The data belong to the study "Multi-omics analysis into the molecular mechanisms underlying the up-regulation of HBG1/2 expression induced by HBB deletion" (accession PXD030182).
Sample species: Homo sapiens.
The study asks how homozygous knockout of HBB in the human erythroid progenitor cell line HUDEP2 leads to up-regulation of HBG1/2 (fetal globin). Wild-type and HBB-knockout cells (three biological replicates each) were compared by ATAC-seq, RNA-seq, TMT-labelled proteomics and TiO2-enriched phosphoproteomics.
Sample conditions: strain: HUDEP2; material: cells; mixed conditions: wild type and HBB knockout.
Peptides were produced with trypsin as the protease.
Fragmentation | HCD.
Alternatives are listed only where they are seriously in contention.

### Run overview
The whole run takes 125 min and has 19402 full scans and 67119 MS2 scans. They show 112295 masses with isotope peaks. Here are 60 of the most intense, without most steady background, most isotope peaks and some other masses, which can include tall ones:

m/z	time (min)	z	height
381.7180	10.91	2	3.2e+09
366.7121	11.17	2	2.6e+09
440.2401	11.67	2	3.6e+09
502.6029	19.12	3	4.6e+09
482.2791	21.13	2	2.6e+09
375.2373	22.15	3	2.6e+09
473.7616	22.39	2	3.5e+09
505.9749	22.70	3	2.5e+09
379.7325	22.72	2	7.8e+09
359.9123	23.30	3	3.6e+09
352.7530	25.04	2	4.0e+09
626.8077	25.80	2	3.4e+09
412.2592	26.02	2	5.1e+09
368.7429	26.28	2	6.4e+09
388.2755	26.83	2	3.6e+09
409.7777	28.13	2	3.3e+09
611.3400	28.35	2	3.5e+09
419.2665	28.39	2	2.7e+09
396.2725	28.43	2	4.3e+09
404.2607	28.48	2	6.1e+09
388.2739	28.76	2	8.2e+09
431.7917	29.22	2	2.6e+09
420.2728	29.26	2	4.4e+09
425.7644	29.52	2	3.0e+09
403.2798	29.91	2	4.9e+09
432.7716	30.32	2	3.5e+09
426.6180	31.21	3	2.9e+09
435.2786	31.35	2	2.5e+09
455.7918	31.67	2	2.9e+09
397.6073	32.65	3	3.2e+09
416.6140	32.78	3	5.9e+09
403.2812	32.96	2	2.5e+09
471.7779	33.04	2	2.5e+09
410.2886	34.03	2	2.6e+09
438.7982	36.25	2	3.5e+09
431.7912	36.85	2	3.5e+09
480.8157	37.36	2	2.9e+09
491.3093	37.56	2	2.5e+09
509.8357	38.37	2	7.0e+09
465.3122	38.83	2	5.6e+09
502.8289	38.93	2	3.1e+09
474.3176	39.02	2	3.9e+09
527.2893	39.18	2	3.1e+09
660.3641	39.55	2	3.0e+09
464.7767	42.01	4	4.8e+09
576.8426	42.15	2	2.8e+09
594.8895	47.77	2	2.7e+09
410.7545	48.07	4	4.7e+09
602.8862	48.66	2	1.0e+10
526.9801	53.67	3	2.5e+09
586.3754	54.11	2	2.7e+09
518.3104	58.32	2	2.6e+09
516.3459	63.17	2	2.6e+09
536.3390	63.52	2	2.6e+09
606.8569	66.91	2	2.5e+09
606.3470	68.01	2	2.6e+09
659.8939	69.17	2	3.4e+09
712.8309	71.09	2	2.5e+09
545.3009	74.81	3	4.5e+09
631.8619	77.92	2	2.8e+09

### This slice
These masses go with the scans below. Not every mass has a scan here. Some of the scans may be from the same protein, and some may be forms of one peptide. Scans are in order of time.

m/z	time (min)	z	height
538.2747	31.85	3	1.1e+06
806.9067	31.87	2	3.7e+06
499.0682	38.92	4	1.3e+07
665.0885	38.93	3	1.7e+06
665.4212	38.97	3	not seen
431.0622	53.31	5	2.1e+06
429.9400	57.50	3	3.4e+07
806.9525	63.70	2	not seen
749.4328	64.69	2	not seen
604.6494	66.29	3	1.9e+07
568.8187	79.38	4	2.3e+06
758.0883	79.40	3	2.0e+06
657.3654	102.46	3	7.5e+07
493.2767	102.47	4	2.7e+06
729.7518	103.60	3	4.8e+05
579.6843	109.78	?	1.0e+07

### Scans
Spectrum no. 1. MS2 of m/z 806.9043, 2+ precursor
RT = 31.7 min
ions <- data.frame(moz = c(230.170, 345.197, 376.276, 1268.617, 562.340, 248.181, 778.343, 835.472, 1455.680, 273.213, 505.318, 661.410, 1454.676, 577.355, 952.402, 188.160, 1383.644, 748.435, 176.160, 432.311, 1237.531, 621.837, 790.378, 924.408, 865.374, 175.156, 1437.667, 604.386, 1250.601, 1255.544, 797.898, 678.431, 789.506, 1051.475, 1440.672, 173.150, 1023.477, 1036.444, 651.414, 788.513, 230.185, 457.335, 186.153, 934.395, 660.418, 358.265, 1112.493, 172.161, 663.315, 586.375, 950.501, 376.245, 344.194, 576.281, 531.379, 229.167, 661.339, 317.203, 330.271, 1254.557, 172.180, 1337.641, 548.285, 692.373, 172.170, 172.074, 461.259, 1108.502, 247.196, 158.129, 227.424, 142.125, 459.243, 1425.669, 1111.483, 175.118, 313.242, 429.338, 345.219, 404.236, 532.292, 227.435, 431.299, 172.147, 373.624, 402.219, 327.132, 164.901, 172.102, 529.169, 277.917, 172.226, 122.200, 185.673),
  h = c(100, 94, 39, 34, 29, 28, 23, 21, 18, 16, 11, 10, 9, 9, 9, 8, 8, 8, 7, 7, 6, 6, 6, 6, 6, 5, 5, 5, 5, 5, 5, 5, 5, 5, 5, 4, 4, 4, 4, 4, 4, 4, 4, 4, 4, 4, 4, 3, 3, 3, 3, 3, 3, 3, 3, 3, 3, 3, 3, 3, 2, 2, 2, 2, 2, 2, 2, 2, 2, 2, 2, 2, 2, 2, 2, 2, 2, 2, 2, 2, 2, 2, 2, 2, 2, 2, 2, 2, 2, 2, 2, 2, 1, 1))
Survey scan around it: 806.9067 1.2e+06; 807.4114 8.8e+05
First choice: (tmt)-N(deam)GSSSDSSVGEK(tmt) 99%
Protein: Serine/threonine-protein kinase WNK1 (WNK1, Q9H4A3)
Identified fragments: {"y1": 376.276, "y2": 505.318, "y3": 562.340, "y4": 661.410, "y5": 748.435, "y6": 835.472, "y7": 950.501, "y11": 1268.617, "b1": 345.197, "b2": 402.219, "b4": 576.281, "b5": 663.315, "b6": 778.343, "b7": 865.374, "b8": 952.402, "b9": 1051.475, "b10": 1108.502, "b11": 1237.531, "y1-H2O": 358.265, "y11-H2O": 1250.601, "b8-H2O": 934.395, "a1": 317.203, "a3": 461.259, "a4": 548.285, "a8": 924.408, "a9": 1023.477, "prec-H2O++": 797.898, "intact tag": 230.170}

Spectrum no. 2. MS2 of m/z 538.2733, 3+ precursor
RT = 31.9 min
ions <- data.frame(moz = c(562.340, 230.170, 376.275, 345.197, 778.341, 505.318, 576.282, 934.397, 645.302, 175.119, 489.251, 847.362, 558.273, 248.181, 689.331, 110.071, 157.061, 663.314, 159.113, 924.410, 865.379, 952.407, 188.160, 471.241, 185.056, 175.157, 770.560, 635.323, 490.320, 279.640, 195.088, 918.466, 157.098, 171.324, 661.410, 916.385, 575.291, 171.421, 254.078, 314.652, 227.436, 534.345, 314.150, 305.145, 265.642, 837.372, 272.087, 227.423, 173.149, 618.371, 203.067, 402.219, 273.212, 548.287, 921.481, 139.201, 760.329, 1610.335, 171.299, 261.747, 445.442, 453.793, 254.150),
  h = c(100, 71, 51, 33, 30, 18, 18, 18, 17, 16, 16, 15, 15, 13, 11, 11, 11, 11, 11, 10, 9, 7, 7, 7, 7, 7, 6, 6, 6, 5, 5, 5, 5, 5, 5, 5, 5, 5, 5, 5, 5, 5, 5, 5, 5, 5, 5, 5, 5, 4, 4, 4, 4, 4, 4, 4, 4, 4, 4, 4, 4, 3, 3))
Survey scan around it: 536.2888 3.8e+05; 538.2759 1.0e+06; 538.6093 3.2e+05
The same neutral mass as scan 1, at another charge and at about the same time. Recurring here: that scan's b5, b6, b7, b8, y1, y2, y3 and y4.
First choice: (tmt)-N(deam)GSSSDSSVGEK(tmt) 99%
Protein: Serine/threonine-protein kinase WNK1 (WNK1, Q9H4A3)
Identified fragments: {"y1": 376.275, "y2": 505.318, "y3": 562.340, "y4": 661.410, "b1": 345.197, "b2": 402.219, "b3": 489.251, "b4": 576.282, "b5": 663.314, "b6": 778.341, "b7": 865.379, "b8": 952.407, "b3-H2O": 471.241, "b4-H2O": 558.273, "b5-H2O": 645.302, "b6-H2O": 760.329, "b7-H2O": 847.362, "b8-H2O": 934.397, "a4": 548.287, "a5": 635.323, "a8": 924.410, "internal VG": 157.098, "internal SD-H2O": 185.056, "internal SD": 203.067, "intact tag": 230.170}

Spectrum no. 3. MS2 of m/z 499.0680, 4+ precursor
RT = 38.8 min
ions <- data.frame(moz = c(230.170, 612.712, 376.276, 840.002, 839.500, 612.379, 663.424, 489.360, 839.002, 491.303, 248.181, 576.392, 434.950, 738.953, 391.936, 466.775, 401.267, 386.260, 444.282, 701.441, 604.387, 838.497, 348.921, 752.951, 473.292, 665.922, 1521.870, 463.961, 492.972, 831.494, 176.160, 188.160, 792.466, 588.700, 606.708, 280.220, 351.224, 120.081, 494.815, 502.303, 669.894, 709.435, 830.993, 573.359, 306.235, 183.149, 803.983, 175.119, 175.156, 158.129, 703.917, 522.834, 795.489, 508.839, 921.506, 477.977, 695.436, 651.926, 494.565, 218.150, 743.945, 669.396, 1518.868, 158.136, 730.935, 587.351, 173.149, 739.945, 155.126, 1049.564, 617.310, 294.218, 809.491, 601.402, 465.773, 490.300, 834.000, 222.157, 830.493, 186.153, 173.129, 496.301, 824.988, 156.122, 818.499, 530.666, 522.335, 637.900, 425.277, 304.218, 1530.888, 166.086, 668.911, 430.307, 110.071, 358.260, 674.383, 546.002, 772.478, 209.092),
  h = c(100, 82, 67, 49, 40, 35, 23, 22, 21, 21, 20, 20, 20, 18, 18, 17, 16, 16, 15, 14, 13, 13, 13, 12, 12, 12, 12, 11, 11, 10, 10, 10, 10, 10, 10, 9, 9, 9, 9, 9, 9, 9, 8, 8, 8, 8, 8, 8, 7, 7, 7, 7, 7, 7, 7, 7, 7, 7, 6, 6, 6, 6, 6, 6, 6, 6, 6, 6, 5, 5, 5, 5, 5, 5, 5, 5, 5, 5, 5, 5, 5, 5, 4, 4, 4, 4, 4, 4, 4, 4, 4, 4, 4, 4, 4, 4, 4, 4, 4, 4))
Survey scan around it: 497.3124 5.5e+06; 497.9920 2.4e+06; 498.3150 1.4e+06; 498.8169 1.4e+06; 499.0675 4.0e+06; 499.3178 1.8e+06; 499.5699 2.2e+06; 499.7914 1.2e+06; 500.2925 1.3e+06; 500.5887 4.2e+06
First choice: (tmt)-K(tmt)K(tmt)QEESSLK(tmt) 99%
Protein: Serine/threonine-protein kinase WNK1 (WNK1, Q9H4A3)
Identified fragments: {"y1": 376.276, "y2": 489.360, "y3": 576.392, "y4": 663.424, "y5": 792.466, "y6": 921.506, "y7": 1049.564, "y8++": 703.917, "b1++": 294.218, "b4++": 601.402, "b4+++": 401.267, "b5++": 665.922, "b5+++": 444.282, "b6++": 709.435, "b6+++": 473.292, "b7++": 752.951, "b7+++": 502.303, "b8++": 809.491, "b7-H2O++": 743.945, "prec-H2O++++": 494.565, "prec-NH3++++": 494.815, "intact tag": 230.170}

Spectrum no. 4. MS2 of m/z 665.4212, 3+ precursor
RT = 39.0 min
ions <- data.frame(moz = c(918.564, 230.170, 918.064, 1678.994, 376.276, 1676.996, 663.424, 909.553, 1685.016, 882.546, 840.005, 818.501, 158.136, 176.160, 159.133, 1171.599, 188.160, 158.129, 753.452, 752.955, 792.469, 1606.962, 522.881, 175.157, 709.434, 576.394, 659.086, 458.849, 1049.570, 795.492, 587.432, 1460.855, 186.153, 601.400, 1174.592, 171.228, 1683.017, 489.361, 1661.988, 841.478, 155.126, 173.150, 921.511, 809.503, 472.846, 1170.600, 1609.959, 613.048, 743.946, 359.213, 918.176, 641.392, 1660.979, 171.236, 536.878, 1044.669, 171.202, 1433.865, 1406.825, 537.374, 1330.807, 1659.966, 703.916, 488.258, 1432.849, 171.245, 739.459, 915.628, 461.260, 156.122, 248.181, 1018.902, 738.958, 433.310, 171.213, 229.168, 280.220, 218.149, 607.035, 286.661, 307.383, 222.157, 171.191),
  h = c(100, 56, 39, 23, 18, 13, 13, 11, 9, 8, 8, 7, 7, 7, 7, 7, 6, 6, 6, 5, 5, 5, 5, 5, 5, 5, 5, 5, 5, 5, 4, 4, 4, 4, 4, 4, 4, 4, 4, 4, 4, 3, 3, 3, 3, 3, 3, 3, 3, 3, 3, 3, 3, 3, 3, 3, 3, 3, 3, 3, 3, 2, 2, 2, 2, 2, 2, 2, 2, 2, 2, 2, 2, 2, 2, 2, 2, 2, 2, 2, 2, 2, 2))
First choice: (tmt)-K(tmt)K(tmt)QEESSLK(tmt) via the M+1 peak 99%
Protein: Serine/threonine-protein kinase WNK1 (WNK1, Q9H4A3)
Identified fragments: {"y1": 376.276, "y2": 489.361, "y3": 576.394, "y4": 663.424, "y5": 792.469, "y6": 921.511, "y6++": 461.260, "y7": 1049.570, "y8": 1406.825, "y8++": 703.916, "b1": 587.432, "b2++": 472.846, "b3++": 536.878, "b4++": 601.400, "b6++": 709.434, "b7++": 752.955, "b8++": 809.503, "b7-H2O++": 743.946, "prec-H2O+++": 659.086, "intact tag": 230.170, "b7++ 13C": 753.452}

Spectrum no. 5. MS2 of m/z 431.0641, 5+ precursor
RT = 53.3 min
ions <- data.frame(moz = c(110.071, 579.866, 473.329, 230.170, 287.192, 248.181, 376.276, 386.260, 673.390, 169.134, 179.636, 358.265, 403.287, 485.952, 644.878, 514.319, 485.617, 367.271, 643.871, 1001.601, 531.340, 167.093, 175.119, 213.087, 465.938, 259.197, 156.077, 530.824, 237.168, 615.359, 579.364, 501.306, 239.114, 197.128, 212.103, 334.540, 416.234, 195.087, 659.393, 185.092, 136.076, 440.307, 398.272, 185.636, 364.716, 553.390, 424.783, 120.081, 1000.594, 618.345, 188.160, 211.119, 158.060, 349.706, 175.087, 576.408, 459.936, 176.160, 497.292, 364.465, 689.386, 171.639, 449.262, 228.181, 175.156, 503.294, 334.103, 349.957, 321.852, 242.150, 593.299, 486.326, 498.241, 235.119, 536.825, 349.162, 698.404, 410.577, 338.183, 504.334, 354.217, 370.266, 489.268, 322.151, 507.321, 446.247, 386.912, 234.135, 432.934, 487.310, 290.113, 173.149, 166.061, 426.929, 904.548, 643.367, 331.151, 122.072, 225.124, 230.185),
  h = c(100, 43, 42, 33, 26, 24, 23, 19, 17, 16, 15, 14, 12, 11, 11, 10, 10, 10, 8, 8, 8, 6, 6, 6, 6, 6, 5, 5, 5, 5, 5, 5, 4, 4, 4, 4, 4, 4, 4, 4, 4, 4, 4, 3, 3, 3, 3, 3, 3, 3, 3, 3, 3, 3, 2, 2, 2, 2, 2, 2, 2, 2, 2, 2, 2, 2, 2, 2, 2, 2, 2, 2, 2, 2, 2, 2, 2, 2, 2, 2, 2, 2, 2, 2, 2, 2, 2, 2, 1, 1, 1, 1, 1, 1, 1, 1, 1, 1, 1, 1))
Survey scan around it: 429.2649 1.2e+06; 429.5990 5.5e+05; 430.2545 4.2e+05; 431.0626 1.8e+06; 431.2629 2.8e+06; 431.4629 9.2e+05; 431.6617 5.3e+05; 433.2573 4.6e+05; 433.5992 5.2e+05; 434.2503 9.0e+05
First choice: (tmt)-GVQLQTHPNVDK(tmt)K(tmt) 99%
Protein: Coatomer subunit delta (ARCN1, P48444)
Identified fragments: {"y1": 376.276, "y2++": 367.271, "y3++": 424.783, "y5++": 531.340, "y6++": 579.866, "y6+++": 386.912, "b1": 287.192, "b2": 386.260, "b3": 514.319, "b7++": 497.292, "b10-H2O++": 643.367, "a1": 259.197, "a2": 358.265, "a3": 486.326, "internal HPN": 349.162, "imm. H": 110.071, "intact tag": 230.170}

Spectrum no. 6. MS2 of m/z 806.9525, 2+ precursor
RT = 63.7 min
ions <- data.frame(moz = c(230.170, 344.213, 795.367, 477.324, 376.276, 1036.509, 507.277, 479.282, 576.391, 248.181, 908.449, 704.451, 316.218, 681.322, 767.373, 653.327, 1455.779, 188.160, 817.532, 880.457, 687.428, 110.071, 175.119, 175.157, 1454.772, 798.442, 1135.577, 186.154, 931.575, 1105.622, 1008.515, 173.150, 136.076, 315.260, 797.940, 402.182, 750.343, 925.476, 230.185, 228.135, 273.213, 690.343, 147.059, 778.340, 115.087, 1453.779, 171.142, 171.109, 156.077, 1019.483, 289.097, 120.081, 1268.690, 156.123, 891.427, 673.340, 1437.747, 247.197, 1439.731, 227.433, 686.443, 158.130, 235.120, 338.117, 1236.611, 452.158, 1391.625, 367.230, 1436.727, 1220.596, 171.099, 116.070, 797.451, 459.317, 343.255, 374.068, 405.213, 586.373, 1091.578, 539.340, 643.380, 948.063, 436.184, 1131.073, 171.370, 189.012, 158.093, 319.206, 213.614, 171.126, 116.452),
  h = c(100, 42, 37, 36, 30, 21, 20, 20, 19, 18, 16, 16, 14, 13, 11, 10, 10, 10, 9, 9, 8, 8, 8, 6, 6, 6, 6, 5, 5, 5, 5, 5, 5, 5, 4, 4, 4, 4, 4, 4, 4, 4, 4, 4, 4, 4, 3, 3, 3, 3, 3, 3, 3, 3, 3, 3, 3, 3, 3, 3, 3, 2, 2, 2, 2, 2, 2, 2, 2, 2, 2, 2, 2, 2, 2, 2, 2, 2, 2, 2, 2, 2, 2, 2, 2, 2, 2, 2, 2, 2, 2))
First choice: [+229.1629]-NYC[+71.0371]NIQVTK[+229.1629] via the M+1 peak 90%
Protein: Coatomer subunit delta (ARCN1, P48444)
Identified fragments: {"y1": 376.276, "y2": 477.324, "y3": 576.391, "y4": 704.451, "y5": 817.532, "y6": 931.575, "y7": 1105.622, "y8": 1268.690, "b1": 344.213, "b2": 507.277, "b3": 681.322, "b4": 795.367, "b5": 908.449, "b6": 1036.509, "b7": 1135.577, "y2-H2O": 459.317, "y4-H2O": 686.443, "y4-NH3": 687.428, "b4-NH3": 778.340, "b5-NH3": 891.427, "b6-NH3": 1019.483, "a1": 316.218, "a2": 479.282, "a3": 653.327, "a4": 767.373, "a5": 880.457, "a6": 1008.515, "prec-H2O++": 797.451, "prec-NH3++": 797.940, "internal NI": 228.135, "internal C[+71.0371]N": 289.097, "internal YC[+71.0371]": 338.117, "internal C[+71.0371]NI": 402.182, "internal YC[+71.0371]N": 452.158, "imm. Y": 136.076, "intact tag": 230.170, "prec-NH3++ 13C": 798.442}

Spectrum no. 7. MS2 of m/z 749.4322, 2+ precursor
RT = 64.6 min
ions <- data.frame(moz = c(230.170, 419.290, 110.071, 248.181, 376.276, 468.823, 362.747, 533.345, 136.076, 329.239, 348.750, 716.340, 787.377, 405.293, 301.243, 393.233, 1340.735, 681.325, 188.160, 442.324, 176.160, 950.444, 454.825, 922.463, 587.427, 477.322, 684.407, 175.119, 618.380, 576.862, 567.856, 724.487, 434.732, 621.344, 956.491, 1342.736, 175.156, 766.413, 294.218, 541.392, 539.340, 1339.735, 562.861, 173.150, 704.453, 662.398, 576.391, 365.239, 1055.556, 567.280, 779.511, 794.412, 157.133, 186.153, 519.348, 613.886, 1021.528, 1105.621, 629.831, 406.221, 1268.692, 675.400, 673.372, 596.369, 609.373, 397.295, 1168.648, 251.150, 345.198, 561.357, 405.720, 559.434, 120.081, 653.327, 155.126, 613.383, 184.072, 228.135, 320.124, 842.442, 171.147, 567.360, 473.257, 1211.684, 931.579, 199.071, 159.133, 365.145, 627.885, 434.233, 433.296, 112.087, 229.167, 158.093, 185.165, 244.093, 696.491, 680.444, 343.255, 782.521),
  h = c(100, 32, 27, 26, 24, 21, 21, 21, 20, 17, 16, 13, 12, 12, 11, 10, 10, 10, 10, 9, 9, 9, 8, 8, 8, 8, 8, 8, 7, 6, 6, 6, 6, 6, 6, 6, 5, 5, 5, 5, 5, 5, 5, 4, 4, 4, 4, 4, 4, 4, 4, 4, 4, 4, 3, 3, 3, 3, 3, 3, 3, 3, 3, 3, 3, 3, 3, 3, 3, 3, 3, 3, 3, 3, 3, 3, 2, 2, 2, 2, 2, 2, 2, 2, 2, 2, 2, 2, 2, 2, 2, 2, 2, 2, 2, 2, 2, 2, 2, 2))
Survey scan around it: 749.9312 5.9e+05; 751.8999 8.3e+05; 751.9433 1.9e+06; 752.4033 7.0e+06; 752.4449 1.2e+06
First choice: [+229.1629]-YC[+71.0371]NIQVTK[+229.1629] 85%
Protein: Coatomer subunit delta (ARCN1, P48444)
Identified fragments: {"y1": 376.276, "y2": 477.322, "y3": 576.391, "y4": 704.453, "y6": 931.579, "y7": 1105.621, "b1": 393.233, "b2": 567.280, "b3": 681.325, "b4": 794.412, "b5": 922.463, "b6": 1021.528, "a1": 365.239, "a3": 653.327, "a4": 766.413, "imm. Y": 136.076, "intact tag": 230.170}

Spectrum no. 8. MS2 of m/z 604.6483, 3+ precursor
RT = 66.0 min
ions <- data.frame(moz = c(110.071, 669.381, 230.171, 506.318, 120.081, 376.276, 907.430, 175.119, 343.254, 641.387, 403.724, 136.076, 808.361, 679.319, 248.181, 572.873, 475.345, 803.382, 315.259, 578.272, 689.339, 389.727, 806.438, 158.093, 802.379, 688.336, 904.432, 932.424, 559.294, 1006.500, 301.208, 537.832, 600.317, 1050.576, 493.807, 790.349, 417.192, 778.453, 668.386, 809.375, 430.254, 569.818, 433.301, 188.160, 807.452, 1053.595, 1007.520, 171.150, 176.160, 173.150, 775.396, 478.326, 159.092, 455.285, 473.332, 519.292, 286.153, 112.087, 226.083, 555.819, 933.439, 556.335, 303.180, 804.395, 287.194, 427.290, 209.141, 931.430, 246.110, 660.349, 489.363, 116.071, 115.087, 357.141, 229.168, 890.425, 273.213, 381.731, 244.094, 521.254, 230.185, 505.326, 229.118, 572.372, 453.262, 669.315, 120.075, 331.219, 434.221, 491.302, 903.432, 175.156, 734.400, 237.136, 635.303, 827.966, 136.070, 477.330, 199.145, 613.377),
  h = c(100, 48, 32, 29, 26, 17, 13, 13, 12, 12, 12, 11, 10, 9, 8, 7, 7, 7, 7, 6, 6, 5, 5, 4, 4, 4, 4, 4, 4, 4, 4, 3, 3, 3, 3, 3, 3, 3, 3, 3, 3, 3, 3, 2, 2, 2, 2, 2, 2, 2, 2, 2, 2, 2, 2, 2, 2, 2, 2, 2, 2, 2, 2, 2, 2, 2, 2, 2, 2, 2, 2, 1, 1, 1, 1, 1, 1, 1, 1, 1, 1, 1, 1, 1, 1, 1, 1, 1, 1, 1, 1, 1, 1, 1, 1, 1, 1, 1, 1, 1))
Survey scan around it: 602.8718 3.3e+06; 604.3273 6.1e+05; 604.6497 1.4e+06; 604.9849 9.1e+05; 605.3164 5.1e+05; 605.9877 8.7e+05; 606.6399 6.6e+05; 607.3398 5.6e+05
First choice: (tmt)-IYYHVVETGSMGAR 99%
Protein: Transmembrane 9 superfamily member 2 (TM9SF2, Q99805)
Identified fragments: {"y1": 175.119, "y3": 303.180, "y4": 434.221, "y5": 521.254, "y6": 578.272, "y7": 679.319, "y8": 808.361, "y9": 907.430, "y10": 1006.500, "b1": 343.254, "b2": 506.318, "b3": 669.381, "b4": 806.438, "b4++": 403.724, "b5++": 453.262, "y1-NH3": 158.093, "y3-NH3": 286.153, "y4-NH3": 417.192, "y8-H2O": 790.349, "a1": 315.259, "a2": 478.326, "a3": 641.387, "internal VV-CO": 171.150, "internal VV": 199.145, "internal HV-CO": 209.141, "internal VE": 229.118, "internal HV": 237.136, "internal TGS": 246.110, "imm. H": 110.071, "imm. R-NH3": 112.087, "imm. Y": 136.076, "intact tag": 230.171}

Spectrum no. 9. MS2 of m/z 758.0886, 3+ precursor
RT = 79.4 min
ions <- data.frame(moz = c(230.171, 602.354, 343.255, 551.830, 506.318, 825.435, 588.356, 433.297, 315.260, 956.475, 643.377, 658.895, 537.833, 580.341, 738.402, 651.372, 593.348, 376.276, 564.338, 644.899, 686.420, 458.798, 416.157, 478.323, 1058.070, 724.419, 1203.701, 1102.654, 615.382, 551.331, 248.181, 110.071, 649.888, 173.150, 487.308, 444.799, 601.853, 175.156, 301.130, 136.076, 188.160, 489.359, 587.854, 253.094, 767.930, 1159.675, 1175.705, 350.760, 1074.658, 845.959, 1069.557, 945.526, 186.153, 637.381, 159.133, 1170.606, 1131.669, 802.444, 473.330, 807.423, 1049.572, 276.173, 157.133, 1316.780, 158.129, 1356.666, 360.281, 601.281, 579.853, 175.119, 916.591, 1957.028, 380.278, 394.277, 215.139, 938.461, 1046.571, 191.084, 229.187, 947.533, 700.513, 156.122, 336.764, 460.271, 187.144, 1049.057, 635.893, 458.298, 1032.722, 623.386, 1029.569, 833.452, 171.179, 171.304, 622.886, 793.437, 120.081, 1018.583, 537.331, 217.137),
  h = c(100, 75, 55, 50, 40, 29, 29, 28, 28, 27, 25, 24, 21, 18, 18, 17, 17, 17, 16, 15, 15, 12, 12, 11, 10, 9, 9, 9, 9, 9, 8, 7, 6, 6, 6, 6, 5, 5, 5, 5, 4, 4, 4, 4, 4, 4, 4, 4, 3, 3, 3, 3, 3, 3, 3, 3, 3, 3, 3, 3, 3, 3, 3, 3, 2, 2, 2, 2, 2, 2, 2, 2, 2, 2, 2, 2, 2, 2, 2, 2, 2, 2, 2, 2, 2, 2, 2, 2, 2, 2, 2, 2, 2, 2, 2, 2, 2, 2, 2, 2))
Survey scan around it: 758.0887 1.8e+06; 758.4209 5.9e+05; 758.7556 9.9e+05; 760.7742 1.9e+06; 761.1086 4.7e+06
First choice: (tmt)-LK(tmt)SEGETIMSSSMGK(tmt) 99%
Protein: Coatomer subunit delta (ARCN1, P48444)
Identified fragments: {"y1": 376.276, "y2": 433.297, "y3": 564.338, "y4": 651.372, "y5": 738.402, "y6": 825.435, "y7": 956.475, "y8": 1069.557, "y9": 1170.606, "y11": 1356.666, "b1": 343.255, "b2": 700.513, "b2++": 350.760, "b3++": 394.277, "b4": 916.591, "b4++": 458.798, "b5++": 487.308, "b6": 1102.654, "b6++": 551.830, "b7": 1203.701, "b7++": 602.354, "b8": 1316.780, "b8++": 658.895, "b9++": 724.419, "b10++": 767.930, "y6-H2O": 807.423, "y7-H2O": 938.461, "b7-H2O++": 593.348, "b8-H2O++": 649.888, "b11-H2O++": 802.444, "b12-H2O++": 845.959, "a1": 315.260, "a6": 1074.658, "a7": 1175.705, "internal TI-CO": 187.144, "internal TI": 215.139, "intact tag": 230.171}

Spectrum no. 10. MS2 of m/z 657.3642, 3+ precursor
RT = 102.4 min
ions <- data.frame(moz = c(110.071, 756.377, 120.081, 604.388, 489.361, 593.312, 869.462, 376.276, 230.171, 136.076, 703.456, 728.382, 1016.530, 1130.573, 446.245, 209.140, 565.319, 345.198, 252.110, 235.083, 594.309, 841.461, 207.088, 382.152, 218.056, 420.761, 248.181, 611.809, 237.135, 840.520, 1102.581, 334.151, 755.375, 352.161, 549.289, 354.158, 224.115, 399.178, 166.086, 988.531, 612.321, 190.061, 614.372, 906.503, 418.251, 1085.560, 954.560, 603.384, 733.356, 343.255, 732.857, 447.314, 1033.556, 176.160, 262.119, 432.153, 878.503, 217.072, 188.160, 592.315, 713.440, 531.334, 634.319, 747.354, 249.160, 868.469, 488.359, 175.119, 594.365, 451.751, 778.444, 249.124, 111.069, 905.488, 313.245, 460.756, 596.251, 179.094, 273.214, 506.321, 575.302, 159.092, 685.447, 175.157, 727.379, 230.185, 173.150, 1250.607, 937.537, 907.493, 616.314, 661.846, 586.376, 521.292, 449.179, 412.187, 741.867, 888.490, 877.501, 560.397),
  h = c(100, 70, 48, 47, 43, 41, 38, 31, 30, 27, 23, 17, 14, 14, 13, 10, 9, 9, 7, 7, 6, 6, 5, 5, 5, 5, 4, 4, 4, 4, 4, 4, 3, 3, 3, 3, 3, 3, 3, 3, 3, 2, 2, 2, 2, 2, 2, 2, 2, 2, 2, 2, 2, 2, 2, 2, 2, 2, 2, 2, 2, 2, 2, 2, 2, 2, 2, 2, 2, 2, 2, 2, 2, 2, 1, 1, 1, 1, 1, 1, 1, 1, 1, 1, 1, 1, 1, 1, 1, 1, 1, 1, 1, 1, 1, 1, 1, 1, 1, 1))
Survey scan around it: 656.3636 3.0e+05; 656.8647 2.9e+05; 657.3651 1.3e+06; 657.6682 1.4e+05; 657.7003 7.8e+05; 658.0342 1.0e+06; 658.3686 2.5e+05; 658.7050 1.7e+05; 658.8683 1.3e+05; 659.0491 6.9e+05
First choice: (tmt)-DTFYIFNHVDIK(tmt) 99%
Protein: Transmembrane 9 superfamily member 2 (TM9SF2, Q99805)
Identified fragments: {"y1": 376.276, "y2": 489.361, "y3": 604.388, "y4": 703.456, "y5": 840.520, "y5++": 420.761, "y6": 954.560, "b1": 345.198, "b2": 446.245, "b3": 593.312, "b4": 756.377, "b5": 869.462, "b6": 1016.530, "b7": 1130.573, "b8++": 634.319, "y3-H2O": 586.376, "y4-H2O": 685.447, "y6-NH3": 937.537, "b3-H2O": 575.302, "b8-NH3": 1250.607, "b10-NH3++": 732.857, "a2": 418.251, "a3": 565.319, "a4": 728.382, "a5": 841.461, "a6": 988.531, "a7": 1102.581, "internal HV-CO": 209.140, "internal NH-CO": 224.115, "internal HV": 237.135, "internal TF": 249.124, "internal NH": 252.110, "internal FN": 262.119, "internal HVD": 352.161, "internal FNH": 399.178, "internal TFY": 412.187, "imm. H": 110.071, "imm. F": 120.081, "imm. Y": 136.076, "intact tag": 230.171, "b10-NH3++ 13C": 733.356}

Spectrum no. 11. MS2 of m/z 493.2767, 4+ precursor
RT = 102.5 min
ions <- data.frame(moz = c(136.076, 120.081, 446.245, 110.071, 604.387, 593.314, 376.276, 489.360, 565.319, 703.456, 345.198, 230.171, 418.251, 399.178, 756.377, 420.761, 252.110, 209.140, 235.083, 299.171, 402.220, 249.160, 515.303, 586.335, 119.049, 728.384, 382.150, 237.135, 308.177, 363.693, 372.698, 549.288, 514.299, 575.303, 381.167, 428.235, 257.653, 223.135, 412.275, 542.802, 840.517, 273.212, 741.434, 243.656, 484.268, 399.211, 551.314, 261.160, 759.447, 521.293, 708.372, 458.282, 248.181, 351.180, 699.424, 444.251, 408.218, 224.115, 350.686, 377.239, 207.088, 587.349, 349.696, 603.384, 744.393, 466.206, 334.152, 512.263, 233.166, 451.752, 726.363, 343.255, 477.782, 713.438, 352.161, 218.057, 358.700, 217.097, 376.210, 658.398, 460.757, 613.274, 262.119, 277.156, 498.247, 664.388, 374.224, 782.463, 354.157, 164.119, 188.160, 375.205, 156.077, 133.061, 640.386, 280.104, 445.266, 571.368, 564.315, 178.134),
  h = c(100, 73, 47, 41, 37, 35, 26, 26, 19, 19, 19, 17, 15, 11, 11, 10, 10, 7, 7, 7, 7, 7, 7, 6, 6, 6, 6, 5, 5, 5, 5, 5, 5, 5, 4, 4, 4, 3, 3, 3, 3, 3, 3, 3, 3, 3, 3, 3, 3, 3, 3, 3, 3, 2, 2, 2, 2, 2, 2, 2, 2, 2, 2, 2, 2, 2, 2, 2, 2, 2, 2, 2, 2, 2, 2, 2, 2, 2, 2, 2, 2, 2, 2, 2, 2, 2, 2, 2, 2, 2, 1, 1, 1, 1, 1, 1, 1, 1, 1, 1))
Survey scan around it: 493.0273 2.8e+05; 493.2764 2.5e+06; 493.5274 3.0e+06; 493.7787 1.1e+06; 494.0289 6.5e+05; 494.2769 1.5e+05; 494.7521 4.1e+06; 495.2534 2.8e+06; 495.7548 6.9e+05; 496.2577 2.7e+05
Same neutral mass as scan 10, at another charge and at about the same time. Shared peaks include that scan's b3, b4, y1, y2, y3, y4, y5 and y5++.
First choice: (tmt)-DTFYIFNHVDIK(tmt) 99%
Protein: Transmembrane 9 superfamily member 2 (TM9SF2, Q99805)
Identified fragments: {"y1": 376.276, "y2": 489.360, "y3": 604.387, "y4": 703.456, "y5": 840.517, "y5++": 420.761, "y6++": 477.782, "y7++": 551.314, "b1": 345.198, "b2": 446.245, "b3": 593.314, "b4": 756.377, "y7-NH3++": 542.802, "b2-H2O": 428.235, "b3-H2O": 575.303, "a2": 418.251, "a3": 565.319, "a4": 728.384, "internal HV-CO": 209.140, "internal NH-CO": 224.115, "internal IF-CO": 233.166, "internal HV": 237.135, "internal YI-CO": 249.160, "internal NH": 252.110, "internal IF": 261.160, "internal FN": 262.119, "internal YI": 277.156, "internal NHV": 351.180, "internal HVD": 352.161, "internal IFN": 375.205, "internal FNH": 399.178, "internal NHVD": 466.206, "internal FNHV": 498.247, "internal IFNH": 512.263, "imm. H": 110.071, "imm. F": 120.081, "imm. Y": 136.076, "intact tag": 230.171}

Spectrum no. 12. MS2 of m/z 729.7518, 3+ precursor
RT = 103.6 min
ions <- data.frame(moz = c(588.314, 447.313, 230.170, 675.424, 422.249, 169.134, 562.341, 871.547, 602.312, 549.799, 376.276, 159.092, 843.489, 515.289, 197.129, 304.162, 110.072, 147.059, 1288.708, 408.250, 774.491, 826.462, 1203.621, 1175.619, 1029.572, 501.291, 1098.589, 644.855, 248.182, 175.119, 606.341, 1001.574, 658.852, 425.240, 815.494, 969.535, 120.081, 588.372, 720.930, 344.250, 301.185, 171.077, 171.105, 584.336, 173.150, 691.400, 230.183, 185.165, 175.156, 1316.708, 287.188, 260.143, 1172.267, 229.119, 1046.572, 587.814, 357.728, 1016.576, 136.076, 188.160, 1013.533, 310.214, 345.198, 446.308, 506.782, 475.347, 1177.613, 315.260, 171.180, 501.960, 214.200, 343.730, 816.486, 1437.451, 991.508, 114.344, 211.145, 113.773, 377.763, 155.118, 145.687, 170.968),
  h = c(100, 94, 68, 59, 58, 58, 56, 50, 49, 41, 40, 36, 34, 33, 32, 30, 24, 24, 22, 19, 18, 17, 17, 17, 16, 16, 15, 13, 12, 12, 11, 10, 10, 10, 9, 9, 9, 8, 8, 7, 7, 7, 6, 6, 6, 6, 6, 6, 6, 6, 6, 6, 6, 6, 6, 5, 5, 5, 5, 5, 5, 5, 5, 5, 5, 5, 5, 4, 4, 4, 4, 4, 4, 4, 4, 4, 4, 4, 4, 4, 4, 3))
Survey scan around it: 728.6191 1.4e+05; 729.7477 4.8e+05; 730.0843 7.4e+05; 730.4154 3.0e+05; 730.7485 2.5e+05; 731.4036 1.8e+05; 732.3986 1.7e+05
First choice: [+229.1629]-RNTLEWC[+71.0371]LPVIDAK[+229.1629] 90%
Protein: Coatomer subunit delta (ARCN1, P48444)
Identified fragments: {"y1": 376.276, "y2": 447.313, "y3": 562.341, "y4": 675.424, "y5": 774.491, "y6": 871.547, "b3++": 301.185, "b4++": 357.728, "b5": 843.489, "b5++": 422.249, "b6": 1029.572, "b6++": 515.289, "b7": 1203.621, "b7++": 602.312, "b8": 1316.708, "b8++": 658.852, "b3-NH3": 584.336, "b5-NH3": 826.462, "a5": 815.494, "a6": 1001.574, "a7": 1175.619, "a8": 1288.708, "internal PV-CO": 169.134, "internal PV": 197.129, "internal LP": 211.145, "internal ID": 229.119, "internal LPV": 310.214, "internal PVID": 425.240, "imm. W": 159.092, "intact tag": 230.170}

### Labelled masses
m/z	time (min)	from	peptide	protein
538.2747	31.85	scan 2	(tmt)-N(deam)GSSSDSSVGEK(tmt)	WNK1
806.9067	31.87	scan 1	(tmt)-N(deam)GSSSDSSVGEK(tmt)	WNK1
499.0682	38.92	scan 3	(tmt)-K(tmt)K(tmt)QEESSLK(tmt)	WNK1
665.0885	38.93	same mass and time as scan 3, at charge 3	(tmt)-K(tmt)K(tmt)QEESSLK(tmt)	WNK1
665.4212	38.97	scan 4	(tmt)-K(tmt)K(tmt)QEESSLK(tmt) via the M+1 peak	WNK1
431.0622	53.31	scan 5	(tmt)-GVQLQTHPNVDK(tmt)K(tmt)	ARCN1
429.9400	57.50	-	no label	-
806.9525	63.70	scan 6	[+229.1629]-NYC[+71.0371]NIQVTK[+229.1629] via the M+1 peak	ARCN1
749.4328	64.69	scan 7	[+229.1629]-YC[+71.0371]NIQVTK[+229.1629]	ARCN1
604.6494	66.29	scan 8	(tmt)-IYYHVVETGSMGAR	TM9SF2
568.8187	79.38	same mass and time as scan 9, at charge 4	(tmt)-LK(tmt)SEGETIMSSSMGK(tmt)	ARCN1
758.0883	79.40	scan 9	(tmt)-LK(tmt)SEGETIMSSSMGK(tmt)	ARCN1
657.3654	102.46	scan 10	(tmt)-DTFYIFNHVDIK(tmt)	TM9SF2
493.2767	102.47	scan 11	(tmt)-DTFYIFNHVDIK(tmt)	TM9SF2
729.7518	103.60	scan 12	[+229.1629]-RNTLEWC[+71.0371]LPVIDAK[+229.1629]	ARCN1
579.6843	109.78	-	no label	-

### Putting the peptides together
- Scans 1, 2, 3 and 4: 2 peptides of Serine/threonine-protein kinase WNK1 (WNK1, Q9H4A3). These scans cover residues 27-38 and 582-590 of its 2382 residues.
- Scans 5, 6, 7, 9 and 12: 5 peptides of Coatomer subunit delta (ARCN1, P48444). These scans cover residues 242-256, 324-336, 435-448 and 477-485 of its 511 residues.
- Scans 8, 10 and 11: 2 peptides of Transmembrane 9 superfamily member 2 (TM9SF2, Q99805). These scans cover residues 204-229 of its 663 residues.